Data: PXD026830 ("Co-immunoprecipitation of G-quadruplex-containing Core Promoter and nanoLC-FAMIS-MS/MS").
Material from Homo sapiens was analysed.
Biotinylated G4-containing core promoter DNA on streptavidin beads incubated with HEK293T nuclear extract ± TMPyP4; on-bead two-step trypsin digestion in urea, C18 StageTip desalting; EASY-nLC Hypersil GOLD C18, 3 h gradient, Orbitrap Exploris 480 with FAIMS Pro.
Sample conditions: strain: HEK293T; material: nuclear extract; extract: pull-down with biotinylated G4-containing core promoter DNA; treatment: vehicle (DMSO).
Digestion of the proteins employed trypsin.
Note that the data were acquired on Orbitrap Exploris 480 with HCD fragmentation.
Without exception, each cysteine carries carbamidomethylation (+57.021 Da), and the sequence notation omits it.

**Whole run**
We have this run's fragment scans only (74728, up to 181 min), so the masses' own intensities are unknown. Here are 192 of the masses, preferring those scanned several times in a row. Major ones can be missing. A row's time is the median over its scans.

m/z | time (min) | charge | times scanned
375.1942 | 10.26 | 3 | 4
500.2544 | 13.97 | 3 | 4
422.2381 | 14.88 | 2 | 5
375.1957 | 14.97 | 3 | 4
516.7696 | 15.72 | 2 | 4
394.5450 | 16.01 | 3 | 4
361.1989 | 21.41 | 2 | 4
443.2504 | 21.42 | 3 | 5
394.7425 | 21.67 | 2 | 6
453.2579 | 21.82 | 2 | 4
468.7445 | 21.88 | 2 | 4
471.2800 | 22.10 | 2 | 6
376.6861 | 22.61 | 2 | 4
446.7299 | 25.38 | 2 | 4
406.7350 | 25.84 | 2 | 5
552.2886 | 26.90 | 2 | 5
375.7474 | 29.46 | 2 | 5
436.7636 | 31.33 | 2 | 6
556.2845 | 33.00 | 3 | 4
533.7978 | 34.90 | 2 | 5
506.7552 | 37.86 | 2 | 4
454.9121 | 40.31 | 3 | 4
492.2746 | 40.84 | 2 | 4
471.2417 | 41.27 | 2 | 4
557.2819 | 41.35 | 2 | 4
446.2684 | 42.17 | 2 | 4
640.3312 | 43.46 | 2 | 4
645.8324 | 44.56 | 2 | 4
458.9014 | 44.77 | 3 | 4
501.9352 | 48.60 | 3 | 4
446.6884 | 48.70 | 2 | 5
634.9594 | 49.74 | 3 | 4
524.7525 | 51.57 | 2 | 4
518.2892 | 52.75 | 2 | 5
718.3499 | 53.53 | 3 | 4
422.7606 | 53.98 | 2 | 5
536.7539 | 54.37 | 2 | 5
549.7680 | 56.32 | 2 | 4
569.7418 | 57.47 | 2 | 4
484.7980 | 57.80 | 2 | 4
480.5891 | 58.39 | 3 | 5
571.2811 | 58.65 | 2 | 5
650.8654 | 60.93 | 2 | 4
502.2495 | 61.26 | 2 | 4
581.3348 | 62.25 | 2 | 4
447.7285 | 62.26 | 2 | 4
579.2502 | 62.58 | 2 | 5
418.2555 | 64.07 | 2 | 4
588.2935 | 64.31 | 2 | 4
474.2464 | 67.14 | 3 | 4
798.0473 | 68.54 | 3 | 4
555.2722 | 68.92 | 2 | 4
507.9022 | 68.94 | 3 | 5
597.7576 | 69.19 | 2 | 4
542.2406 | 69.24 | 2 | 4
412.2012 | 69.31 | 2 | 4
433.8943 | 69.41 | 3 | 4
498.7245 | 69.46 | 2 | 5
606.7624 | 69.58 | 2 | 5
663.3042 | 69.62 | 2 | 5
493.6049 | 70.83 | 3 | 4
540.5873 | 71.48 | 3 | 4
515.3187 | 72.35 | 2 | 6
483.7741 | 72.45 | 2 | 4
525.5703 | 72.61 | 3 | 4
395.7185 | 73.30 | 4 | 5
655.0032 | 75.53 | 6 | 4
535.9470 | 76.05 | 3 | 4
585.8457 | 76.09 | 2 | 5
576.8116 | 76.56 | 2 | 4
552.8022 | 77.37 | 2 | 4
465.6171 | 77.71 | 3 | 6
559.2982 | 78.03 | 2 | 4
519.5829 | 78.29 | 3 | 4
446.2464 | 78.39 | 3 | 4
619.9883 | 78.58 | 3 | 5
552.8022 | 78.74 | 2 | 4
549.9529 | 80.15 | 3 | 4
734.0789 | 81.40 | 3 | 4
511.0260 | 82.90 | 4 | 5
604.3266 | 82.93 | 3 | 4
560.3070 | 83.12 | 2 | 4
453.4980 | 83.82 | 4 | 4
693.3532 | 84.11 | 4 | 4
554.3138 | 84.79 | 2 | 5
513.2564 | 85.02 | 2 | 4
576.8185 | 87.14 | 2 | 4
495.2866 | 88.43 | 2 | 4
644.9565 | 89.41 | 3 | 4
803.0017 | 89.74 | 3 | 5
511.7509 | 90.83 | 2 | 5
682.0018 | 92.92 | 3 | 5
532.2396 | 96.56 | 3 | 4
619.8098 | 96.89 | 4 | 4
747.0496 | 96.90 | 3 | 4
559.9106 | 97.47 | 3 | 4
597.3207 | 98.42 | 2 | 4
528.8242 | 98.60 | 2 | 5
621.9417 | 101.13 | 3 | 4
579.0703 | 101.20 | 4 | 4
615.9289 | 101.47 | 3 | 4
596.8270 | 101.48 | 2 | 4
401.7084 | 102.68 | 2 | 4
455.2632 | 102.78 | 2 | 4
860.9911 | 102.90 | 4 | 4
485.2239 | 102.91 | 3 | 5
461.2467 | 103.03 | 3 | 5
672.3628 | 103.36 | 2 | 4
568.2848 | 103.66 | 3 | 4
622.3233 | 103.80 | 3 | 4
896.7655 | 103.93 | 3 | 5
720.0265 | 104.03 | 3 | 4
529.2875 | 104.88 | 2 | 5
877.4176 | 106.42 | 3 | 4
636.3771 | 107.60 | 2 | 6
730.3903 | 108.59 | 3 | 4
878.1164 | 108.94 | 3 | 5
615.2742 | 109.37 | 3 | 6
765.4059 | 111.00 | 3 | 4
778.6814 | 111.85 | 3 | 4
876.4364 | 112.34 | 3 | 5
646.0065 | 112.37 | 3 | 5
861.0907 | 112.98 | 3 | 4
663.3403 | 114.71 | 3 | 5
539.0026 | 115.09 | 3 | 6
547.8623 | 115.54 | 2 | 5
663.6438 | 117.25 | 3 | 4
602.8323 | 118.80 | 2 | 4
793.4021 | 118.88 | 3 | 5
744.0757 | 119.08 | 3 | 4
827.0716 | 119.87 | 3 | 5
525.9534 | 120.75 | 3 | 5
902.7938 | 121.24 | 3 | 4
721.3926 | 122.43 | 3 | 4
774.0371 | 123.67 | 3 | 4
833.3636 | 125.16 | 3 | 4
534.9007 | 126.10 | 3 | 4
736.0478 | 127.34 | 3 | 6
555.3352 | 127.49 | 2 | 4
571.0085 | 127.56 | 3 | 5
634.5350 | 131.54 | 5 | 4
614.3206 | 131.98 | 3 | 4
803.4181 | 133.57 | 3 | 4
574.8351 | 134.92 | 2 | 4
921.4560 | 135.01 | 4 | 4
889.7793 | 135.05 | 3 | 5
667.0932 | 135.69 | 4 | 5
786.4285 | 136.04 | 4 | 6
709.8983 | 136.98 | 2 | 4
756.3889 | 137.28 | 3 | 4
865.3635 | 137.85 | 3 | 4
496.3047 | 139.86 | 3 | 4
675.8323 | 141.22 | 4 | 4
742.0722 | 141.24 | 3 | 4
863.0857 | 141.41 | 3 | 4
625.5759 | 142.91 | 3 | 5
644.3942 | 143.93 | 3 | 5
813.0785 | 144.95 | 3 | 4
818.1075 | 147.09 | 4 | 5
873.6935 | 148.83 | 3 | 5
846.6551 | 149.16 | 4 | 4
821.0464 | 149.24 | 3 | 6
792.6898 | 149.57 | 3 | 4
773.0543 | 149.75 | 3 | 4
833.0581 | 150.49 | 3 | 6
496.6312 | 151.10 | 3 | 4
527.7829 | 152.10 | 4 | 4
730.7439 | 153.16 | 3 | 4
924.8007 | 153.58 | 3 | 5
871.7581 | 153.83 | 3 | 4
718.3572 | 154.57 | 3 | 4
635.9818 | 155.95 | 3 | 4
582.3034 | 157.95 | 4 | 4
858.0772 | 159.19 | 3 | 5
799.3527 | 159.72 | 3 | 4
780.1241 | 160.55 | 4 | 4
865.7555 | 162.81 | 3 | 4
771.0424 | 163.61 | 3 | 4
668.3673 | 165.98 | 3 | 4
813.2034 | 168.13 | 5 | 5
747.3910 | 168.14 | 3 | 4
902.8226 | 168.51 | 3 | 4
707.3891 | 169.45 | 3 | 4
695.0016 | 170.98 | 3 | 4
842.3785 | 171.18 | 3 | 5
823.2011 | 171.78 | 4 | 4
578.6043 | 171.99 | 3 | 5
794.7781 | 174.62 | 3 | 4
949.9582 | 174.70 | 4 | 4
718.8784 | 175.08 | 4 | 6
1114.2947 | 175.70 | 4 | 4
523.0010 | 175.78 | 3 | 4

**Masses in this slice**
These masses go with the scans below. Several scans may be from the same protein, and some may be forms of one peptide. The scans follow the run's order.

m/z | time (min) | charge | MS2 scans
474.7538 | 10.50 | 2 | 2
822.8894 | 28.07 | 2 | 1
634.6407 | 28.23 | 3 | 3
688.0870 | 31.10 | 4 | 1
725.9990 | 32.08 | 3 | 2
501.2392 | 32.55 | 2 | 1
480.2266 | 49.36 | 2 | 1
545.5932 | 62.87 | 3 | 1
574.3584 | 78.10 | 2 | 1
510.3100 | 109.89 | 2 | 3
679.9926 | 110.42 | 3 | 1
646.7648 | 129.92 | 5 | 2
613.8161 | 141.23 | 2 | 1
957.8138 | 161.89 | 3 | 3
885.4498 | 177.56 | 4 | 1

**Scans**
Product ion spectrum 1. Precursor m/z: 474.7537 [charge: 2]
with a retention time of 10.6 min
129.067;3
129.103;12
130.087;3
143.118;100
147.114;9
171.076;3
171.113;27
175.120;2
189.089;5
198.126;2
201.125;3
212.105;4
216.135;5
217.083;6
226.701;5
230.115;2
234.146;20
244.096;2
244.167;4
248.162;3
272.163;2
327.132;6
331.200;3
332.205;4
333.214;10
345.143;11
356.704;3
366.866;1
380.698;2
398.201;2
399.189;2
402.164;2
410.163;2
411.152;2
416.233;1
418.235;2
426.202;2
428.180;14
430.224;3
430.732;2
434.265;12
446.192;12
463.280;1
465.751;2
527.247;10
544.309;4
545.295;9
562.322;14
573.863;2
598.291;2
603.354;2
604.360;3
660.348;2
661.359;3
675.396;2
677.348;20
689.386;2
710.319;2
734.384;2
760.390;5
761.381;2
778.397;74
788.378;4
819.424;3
Candidate sequences:
* AVTDQTVSK, firm
Source protein: Coilin (COIL, P38432)
What each peak is:
y(1): 147.114
y(2): 234.146
y(3): 333.214
y(4): 434.265
y(5): 562.322
y(6): 677.348
y(7): 778.397
b(2): 171.113
b(3): 272.163
y(1)-H2O: 129.103
y(1)-NH3: 130.087
y(2)-H2O: 216.135
y(5)-H2O: 544.309
y(5)-NH3: 545.295
y(7)-H2O: 760.390
y(7)-NH3: 761.381
y(7)-H2O++: 380.698
b(6)-H2O: 598.291
a(2): 143.118
a(3): 244.167
precursor-H2O++: 465.751
internal TD-CO: 189.089
internal VT: 201.125
internal QT-H2O: 212.105
internal TD: 217.083
internal QT: 230.115
internal DQ: 244.096
internal TDQ-H2O: 327.132
internal TDQ: 345.143
internal TDQT: 446.192

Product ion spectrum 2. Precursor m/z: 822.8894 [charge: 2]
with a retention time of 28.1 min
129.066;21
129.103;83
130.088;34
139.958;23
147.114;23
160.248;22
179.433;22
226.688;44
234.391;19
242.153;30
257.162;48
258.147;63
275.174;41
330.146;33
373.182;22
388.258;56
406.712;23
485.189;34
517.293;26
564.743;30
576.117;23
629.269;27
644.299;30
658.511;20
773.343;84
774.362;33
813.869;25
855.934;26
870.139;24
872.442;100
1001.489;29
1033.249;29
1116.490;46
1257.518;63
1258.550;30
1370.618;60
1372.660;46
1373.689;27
Candidate sequences:
* GSQGAKDEPEEELQK, firm
Source protein: Treacle protein (TCOF1, Q13428)
What each peak is:
y(1): 147.114
y(2): 275.174
y(3): 388.258
y(4): 517.293
y(7): 872.442
y(8): 1001.489
y(9): 1116.490
y(12): 1372.660
b(4): 330.146
b(7): 644.299
b(8): 773.343
b(11)++: 564.743
b(12): 1257.518
b(12)++: 629.269
b(13): 1370.618
y(1)-H2O: 129.103
y(1)-NH3: 130.088
y(2)-H2O: 257.162
y(2)-NH3: 258.147
precursor-H2O++: 813.869
internal GA: 129.066
internal LQ: 242.153
internal EPEE: 485.189

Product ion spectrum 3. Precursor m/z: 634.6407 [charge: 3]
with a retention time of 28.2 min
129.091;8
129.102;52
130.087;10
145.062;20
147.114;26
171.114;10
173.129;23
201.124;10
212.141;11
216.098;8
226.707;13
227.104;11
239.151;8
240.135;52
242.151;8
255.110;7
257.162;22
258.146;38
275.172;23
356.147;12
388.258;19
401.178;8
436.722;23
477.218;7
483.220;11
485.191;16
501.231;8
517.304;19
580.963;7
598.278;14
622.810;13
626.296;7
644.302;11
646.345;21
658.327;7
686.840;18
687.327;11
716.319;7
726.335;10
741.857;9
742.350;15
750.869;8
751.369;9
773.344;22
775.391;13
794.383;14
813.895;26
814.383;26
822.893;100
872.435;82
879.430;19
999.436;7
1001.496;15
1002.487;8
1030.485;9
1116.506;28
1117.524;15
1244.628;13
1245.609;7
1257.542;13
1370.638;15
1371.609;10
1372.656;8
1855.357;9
Against scan 2, the neutral mass is about 257.14 Da heavier. Recurring here: that scan's y(1), y(2), y(3), y(4), y(7), y(8), y(9) and y(12). Shifted by that mass: that scan's b(8) to 1030.485 (b(11) here).
Candidate sequences:
* GSLGSQGAKDEPEEELQK, firm
Source protein: Treacle protein (TCOF1, Q13428)
What each peak is:
y(1): 147.114
y(2): 275.172
y(3): 388.258
y(4): 517.304
y(5): 646.345
y(6): 775.391
y(7): 872.435
y(7)++: 436.722
y(8): 1001.496
y(9): 1116.506
y(10): 1244.628
y(10)++: 622.810
y(12): 1372.656
y(12)++: 686.840
y(13)++: 750.869
y(14)++: 794.383
y(15)++: 822.893
y(16)++: 879.430
b(2): 145.062
b(3): 258.146
b(8): 658.327
b(11): 1030.485
b(16)++: 814.383
y(1)-H2O: 129.102
y(1)-NH3: 130.087
y(2)-H2O: 257.162
y(13)-H2O++: 741.857
y(13)-NH3++: 742.350
y(15)-H2O++: 813.895
b(3)-H2O: 240.135
a(11): 1002.487
internal LG: 171.114
internal SL-CO: 173.129
internal SL: 201.124
internal SQ: 216.098
internal EP: 227.104
internal LQ: 242.151
internal EPE: 356.147
internal EPEE: 485.191
internal PEEEL: 598.278
internal PEEELQ: 726.335
y(13)++ iso1: 751.369

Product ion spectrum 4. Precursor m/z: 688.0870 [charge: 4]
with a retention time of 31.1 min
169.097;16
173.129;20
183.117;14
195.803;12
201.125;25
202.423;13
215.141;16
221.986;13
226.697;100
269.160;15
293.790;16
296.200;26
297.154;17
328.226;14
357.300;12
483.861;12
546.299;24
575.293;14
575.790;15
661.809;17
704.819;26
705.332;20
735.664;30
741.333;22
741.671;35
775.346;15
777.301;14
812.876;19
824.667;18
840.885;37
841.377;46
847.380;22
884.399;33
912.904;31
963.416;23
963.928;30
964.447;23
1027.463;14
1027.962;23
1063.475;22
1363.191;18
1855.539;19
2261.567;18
Candidate sequences:
* VTLLTPAGATGSGGGTSGDSSKGEDKQDR, good
Source protein: Regulator of nonsense transcripts 3B (UPF3B, Q9BZI7)
What each peak is:
y(4): 546.299
y(7): 847.380
y(13)++: 704.819
y(17)++: 840.885
y(18)++: 884.399
y(19)++: 912.904
y(20)++: 963.416
y(22)++: 1027.463
y(24)+++: 741.333
b(2): 201.125
y(15)-NH3++: 775.346
b(3)-H2O: 296.200
a(2): 173.129
internal PAGA: 297.154
internal TLL: 328.226
y(24)+++ iso1: 741.671
y(22)++ iso1: 1027.962

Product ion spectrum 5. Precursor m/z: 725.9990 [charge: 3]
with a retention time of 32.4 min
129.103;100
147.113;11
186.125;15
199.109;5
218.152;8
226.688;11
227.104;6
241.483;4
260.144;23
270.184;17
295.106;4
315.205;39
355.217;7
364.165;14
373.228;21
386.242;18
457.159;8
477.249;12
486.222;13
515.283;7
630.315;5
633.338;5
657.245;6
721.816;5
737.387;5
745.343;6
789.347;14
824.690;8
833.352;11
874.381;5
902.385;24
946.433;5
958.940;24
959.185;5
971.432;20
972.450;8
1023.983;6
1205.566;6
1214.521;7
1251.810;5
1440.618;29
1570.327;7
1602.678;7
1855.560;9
Candidate sequences:
* MKLPEHPEGGEPEDDEAPAK, firm
Source protein: Cell growth-regulating nucleolar protein (LYAR, Q9NX58)
What each peak is:
y(1): 147.113
y(2): 218.152
y(3): 315.205
y(4): 386.242
y(5): 515.283
y(6): 630.315
y(7): 745.343
y(8): 874.381
y(9): 971.432
y(9)++: 486.222
y(12): 1214.521
y(14): 1440.618
y(15)++: 789.347
y(17)++: 902.385
y(18)++: 958.940
b(2): 260.144
b(3): 373.228
b(11): 1205.566
y(1)-H2O: 129.103
y(7)-H2O++: 364.165
b(3)-H2O: 355.217
internal PE-CO: 199.109
internal PE: 227.104
internal PEDD: 457.159
internal LPEH: 477.249

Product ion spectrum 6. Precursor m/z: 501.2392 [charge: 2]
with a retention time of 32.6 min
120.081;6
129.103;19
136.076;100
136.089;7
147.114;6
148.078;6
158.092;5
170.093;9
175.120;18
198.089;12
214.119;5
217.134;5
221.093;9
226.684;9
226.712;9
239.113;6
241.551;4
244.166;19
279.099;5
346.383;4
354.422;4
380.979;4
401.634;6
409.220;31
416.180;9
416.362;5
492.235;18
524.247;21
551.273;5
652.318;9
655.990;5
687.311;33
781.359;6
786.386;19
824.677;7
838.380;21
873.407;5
Candidate sequences:
* QSVYDAYR, firm
Source protein: DNA-binding protein RFX5 (RFX5, P48382)
What each peak is:
y(1): 175.120
y(3): 409.220
y(4): 524.247
y(5): 687.311
y(6): 786.386
y(7): 873.407
y(1)-NH3: 158.092
b(2)-H2O: 198.089
precursor-H2O++: 492.235
internal YD: 279.099
immonium Y: 136.076

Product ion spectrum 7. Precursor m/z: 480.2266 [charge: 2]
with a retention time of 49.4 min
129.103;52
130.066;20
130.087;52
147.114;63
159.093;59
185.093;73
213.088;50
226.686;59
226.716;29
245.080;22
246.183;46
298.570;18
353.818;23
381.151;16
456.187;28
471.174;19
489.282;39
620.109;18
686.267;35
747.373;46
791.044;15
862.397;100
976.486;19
Candidate sequences:
* PDEEGWVK, firm
Source protein: Ribosomal RNA-processing protein 7 homolog A (RRP7A, Q9Y3A4) (or a close relative)
What each peak is:
y(1): 147.114
y(2): 246.183
y(4): 489.282
y(6): 747.373
y(7): 862.397
b(2): 213.088
b(4): 471.174
y(1)-H2O: 129.103
y(1)-NH3: 130.087
a(2): 185.093
internal DE: 245.080
immonium W: 159.093

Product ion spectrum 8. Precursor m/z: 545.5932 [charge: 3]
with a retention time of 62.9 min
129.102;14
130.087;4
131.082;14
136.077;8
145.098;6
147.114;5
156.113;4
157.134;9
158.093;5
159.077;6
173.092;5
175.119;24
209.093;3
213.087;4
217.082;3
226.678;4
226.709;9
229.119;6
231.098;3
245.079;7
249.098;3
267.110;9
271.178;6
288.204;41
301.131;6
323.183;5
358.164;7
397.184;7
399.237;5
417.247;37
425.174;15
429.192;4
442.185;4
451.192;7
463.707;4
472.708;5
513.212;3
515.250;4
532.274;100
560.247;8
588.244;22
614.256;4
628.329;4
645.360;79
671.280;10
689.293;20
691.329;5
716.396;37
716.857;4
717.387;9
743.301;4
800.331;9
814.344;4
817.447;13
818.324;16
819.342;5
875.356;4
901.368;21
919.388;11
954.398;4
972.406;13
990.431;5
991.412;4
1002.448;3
Candidate sequences:
* SAEHYTETALDEIR, firm
Source protein: SRSF protein kinase 1 (SRPK1, Q96SB4)
What each peak is:
y(1): 175.119
y(2): 288.204
y(3): 417.247
y(4): 532.274
y(5): 645.360
y(5)++: 323.183
y(6): 716.396
y(7): 817.447
b(2): 159.077
b(5): 588.244
b(6): 689.293
b(8): 919.388
y(1)-NH3: 158.093
y(2)-NH3: 271.178
y(3)-H2O: 399.237
y(4)-NH3: 515.250
y(5)-NH3: 628.329
b(6)-H2O: 671.280
b(7)-H2O: 800.331
b(8)-H2O: 901.368
b(8)-H2O++: 451.192
b(9)-H2O: 972.406
a(2): 131.082
a(5): 560.247
internal TA-CO: 145.098
internal TA: 173.092
internal TE-H2O: 213.087
internal DE-CO: 217.082
internal LD: 229.119
internal TE: 231.098
internal DE: 245.079
internal EH-H2O: 249.098
internal EH: 267.110
internal HY: 301.131
internal LDE: 358.164
immonium Y: 136.077

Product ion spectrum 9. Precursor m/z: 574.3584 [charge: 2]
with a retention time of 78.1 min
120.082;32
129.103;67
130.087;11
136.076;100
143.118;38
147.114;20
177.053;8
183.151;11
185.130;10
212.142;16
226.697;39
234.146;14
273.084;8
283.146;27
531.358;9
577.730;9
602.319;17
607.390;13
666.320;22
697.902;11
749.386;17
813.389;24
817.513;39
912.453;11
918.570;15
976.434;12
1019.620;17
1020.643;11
Candidate sequences:
* KTTPLLSFLK, firm
Source protein: Regulator of nonsense transcripts 3B (UPF3B, Q9BZI7)
What each peak is:
y(1): 147.114
y(5): 607.390
y(7): 817.513
y(8): 918.570
y(9): 1019.620
y(1)-H2O: 129.103
y(1)-NH3: 130.087
b(2)-H2O: 212.142
immonium F: 120.082

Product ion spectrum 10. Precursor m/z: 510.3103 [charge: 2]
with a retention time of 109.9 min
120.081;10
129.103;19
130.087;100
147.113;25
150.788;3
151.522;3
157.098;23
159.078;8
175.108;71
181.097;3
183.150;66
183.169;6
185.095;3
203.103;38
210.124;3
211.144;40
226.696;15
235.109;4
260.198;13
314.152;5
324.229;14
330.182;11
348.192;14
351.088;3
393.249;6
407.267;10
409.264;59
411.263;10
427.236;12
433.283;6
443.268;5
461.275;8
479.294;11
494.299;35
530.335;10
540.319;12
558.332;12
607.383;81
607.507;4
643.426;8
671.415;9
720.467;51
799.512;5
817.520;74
Against scan 9, the neutral mass is about 128.10 Da lighter. Recurring here: scan 9's y(1), y(5) and y(7).
Candidate sequences:
* TTPLLSFLK, firm
Source protein: Regulator of nonsense transcripts 3B (UPF3B, Q9BZI7)
What each peak is:
y(1): 147.113
y(2): 260.198
y(3): 407.267
y(4): 494.299
y(5): 607.383
y(6): 720.467
y(7): 817.520
y(7)++: 409.264
b(2): 203.103
y(1)-H2O: 129.103
y(1)-NH3: 130.087
y(7)-H2O: 799.512
b(2)-H2O: 185.095
a(2): 175.108
internal PL-CO: 183.150
internal PL: 211.144
internal SF: 235.109
internal PLL: 324.229
internal LSF-H2O: 330.182
internal LSF: 348.192
internal PLLS: 411.263
internal LLSF: 461.275
internal PLLSF: 558.332
internal PLLSFL: 671.415
immonium F: 120.081

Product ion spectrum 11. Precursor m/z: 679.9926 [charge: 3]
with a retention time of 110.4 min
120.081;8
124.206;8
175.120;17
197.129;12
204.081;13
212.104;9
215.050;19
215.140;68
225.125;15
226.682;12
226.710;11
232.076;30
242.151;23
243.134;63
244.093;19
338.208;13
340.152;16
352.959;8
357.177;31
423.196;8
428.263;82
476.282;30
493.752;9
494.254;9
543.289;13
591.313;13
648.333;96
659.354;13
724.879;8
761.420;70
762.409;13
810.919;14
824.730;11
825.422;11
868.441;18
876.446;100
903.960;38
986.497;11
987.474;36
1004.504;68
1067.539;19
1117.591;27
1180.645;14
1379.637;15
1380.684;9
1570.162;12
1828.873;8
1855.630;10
Candidate sequences:
* ACADATLSQITNNIDPVGR + a sodium ion in place of a proton (+21.982 Da) (site open), tentative
Source protein: Guanine nucleotide-binding protein G(I)/G(S)/G(T) subunit beta-1 (GNB1, P62873), if the peptide is right
What each peak is:
y(1): 175.120
y(4): 428.263
y(13)++: 724.879
y(15)++: 810.919
y(16)++: 868.441
y(17)++: 903.960
b(2): 232.076
a(2): 204.081

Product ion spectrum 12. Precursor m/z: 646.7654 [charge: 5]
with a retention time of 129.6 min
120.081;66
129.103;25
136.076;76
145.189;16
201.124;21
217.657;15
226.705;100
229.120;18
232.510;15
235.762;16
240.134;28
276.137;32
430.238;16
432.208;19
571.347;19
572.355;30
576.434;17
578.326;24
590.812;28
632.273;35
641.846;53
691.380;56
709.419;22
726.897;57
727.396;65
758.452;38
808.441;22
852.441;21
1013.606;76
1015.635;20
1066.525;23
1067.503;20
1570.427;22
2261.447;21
Candidate sequences:
* FFHPKPVPGFQVAYVVFQKPSGVSAALALK, tentative
Source protein: Ribosomal RNA-processing protein 7 homolog A (RRP7A, Q9Y3A4), if the peptide is right
What each peak is:
y(11): 1013.606
y(15)++: 758.452
b(3): 432.208
b(11)++: 641.846
b(12)++: 691.380
b(13)++: 726.897
y(1)-H2O: 129.103
internal FQ: 276.137
immonium F: 120.081
immonium Y: 136.076
b(13)++ iso1: 727.396

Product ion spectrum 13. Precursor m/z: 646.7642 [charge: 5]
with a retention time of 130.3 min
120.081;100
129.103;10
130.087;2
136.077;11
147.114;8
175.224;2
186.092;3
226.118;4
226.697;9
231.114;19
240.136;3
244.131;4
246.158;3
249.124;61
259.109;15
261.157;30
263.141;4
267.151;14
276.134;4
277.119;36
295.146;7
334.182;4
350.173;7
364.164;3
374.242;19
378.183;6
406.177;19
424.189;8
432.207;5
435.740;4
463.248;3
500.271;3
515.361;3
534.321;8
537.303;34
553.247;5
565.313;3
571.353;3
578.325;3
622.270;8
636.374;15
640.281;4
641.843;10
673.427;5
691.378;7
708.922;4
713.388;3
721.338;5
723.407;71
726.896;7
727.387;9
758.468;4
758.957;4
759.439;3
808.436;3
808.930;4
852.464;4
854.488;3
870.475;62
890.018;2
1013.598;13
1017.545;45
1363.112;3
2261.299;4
Candidate sequences:
* FFHPKPVPGFQVAYVVFQKPSGVSAALALK, good
Source protein: Ribosomal RNA-processing protein 7 homolog A (RRP7A, Q9Y3A4)
What each peak is:
y(1): 147.114
y(5): 515.361
y(7): 673.427
y(11): 1013.598
y(12)++: 571.353
y(14)++: 708.922
b(2): 295.146
b(3): 432.207
b(11)++: 641.843
b(12)++: 691.378
b(13)++: 726.896
b(14)++: 808.436
y(1)-H2O: 129.103
y(1)-NH3: 130.087
a(2): 267.151
internal SGV-H2O: 226.118
internal SGV: 244.131
immonium F: 120.081
immonium Y: 136.077
Likely co-fragmented peptide: EFFFSVYINK/2 at m/z 647.33, with y(2) 261.157, b(2) 277.119, y(3) 374.242, b(3) 424.189, y(4) 537.303, y(5) 636.374, y(6) 723.407, y(7) 870.475, y(8) 1017.545

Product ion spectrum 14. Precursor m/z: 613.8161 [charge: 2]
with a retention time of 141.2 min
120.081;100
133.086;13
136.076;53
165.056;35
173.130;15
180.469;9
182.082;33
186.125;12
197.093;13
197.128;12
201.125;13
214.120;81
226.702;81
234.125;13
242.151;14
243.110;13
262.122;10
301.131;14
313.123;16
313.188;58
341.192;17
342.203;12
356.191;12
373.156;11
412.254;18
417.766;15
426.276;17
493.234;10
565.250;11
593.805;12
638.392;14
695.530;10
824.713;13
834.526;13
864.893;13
Candidate sequences:
* VNVVLQNFMY, firm
Source protein: Protein SDA1 homolog (SDAD1, Q9NVU7)
What each peak is:
y(1): 182.082
y(2): 313.123
b(2): 214.120
b(3): 313.188
b(4): 412.254
b(2)-NH3: 197.093
a(2): 186.125
internal NF-CO: 234.125
internal LQ: 242.151
internal QN: 243.110
internal NF: 262.122
internal LQN: 356.191
internal NVVL: 426.276
immonium F: 120.081
immonium Y: 136.076

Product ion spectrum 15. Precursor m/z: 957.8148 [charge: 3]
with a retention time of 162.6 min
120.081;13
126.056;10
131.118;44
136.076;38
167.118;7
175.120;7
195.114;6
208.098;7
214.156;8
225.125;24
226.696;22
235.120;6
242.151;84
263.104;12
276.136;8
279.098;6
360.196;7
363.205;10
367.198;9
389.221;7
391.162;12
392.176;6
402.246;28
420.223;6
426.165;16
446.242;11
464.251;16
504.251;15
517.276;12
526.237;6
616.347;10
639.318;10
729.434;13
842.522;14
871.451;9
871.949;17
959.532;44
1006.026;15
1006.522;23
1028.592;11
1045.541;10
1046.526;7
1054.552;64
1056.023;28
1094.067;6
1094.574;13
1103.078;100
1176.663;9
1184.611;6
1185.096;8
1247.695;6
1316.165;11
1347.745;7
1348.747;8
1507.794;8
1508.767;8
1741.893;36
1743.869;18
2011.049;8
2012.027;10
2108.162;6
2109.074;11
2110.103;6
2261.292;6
Candidate sequences:
* LQFDYPPPATPHCTAFWLLVDLNR, firm
Source protein: Coilin (COIL, P38432)
What each peak is:
y(1): 175.120
y(3): 402.246
y(4): 517.276
y(5): 616.347
y(6): 729.434
y(7): 842.522
y(8): 1028.592
y(11): 1347.745
y(12): 1507.794
y(14): 1741.893
y(14)++: 871.451
y(17): 2011.049
y(17)++: 1006.026
y(18)++: 1054.552
y(19)++: 1103.078
y(20)++: 1184.611
b(2): 242.151
b(3): 389.221
b(4): 504.251
y(18)-H2O++: 1045.541
y(19)-H2O++: 1094.067
y(19)-NH3++: 1094.574
b(2)-NH3: 225.125
a(2): 214.156
internal PP-CO: 167.118
internal PP: 195.114
internal PH: 235.120
internal FD: 263.104
internal QF: 276.136
internal DY: 279.098
internal PPPA: 363.205
internal PPAT: 367.198
internal QFD: 391.162
internal PPPAT: 464.251
immonium F: 120.081
immonium Y: 136.076
y(14)++ iso1: 871.949
y(17)++ iso1: 1006.522
y(11) iso1: 1348.747

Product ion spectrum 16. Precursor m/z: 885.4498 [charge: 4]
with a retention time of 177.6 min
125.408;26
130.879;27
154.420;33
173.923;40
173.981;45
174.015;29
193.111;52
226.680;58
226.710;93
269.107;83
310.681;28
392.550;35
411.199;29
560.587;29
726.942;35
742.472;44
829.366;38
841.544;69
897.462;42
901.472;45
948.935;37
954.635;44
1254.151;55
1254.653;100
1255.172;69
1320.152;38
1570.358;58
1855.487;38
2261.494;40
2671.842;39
Candidate sequences:
* HMSLLTAFMPDSFLRPGGDHDCVLVLLLMPR, tentative
Source protein: Dynactin subunit 1 (DCTN1, Q14203), if the peptide is right
What each peak is:
y(6): 742.472
y(7): 841.544
y(8): 954.635
y(22)++: 1254.151
b(2): 269.107
b(8): 901.472
b(22)+++: 829.366
y(22)++ iso1: 1254.653

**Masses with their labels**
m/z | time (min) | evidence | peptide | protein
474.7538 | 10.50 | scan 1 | AVTDQTVSK | COIL
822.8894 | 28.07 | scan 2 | GSQGAKDEPEEELQK | TCOF1
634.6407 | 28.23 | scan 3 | GSLGSQGAKDEPEEELQK | TCOF1
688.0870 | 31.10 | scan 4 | VTLLTPAGATGSGGGTSGDSSKGEDKQDR | UPF3B
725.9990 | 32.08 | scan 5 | MKLPEHPEGGEPEDDEAPAK | LYAR
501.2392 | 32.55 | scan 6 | QSVYDAYR | RFX5
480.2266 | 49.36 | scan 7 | PDEEGWVK | RRP7A (or a close relative)
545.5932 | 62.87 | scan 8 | SAEHYTETALDEIR | SRPK1
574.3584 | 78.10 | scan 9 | KTTPLLSFLK | UPF3B
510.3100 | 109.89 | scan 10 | TTPLLSFLK | UPF3B
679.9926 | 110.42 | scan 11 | ACADATLSQITNNIDPVGR and a sodium ion in place of a proton (+21.982 Da), position not fixed by the fragments (only a guess) | GNB1, if the peptide is right
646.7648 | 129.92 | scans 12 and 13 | FFHPKPVPGFQVAYVVFQKPSGVSAALALK | RRP7A
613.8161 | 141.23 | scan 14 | VNVVLQNFMY | SDAD1
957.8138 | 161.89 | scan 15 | LQFDYPPPATPHCTAFWLLVDLNR | COIL
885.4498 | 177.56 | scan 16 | HMSLLTAFMPDSFLRPGGDHDCVLVLLLMPR (uncertain) | DCTN1, if the peptide is right

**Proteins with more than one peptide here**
- Scans 1 and 15: 2 peptides of Coilin (COIL, P38432). These scans cover residues 11-34 and 152-160 of its 576 residues.
- Scans 2 and 3: 2 peptides of Treacle protein (TCOF1, Q13428). These scans cover residues 1406-1423 of its 1488 residues.
- Scans 4, 9 and 10: 3 peptides of Regulator of nonsense transcripts 3B (UPF3B, Q9BZI7). These scans cover residues 14-42 and 196-205 of its 483 residues.
- Scans 7 and 13: 2 peptides of Ribosomal RNA-processing protein 7 homolog A (RRP7A, Q9Y3A4). These scans cover residues 107-136 and 198-205 of its 280 residues. 1 of the peptides could also come from a close relative. Scan 12 may belong here too.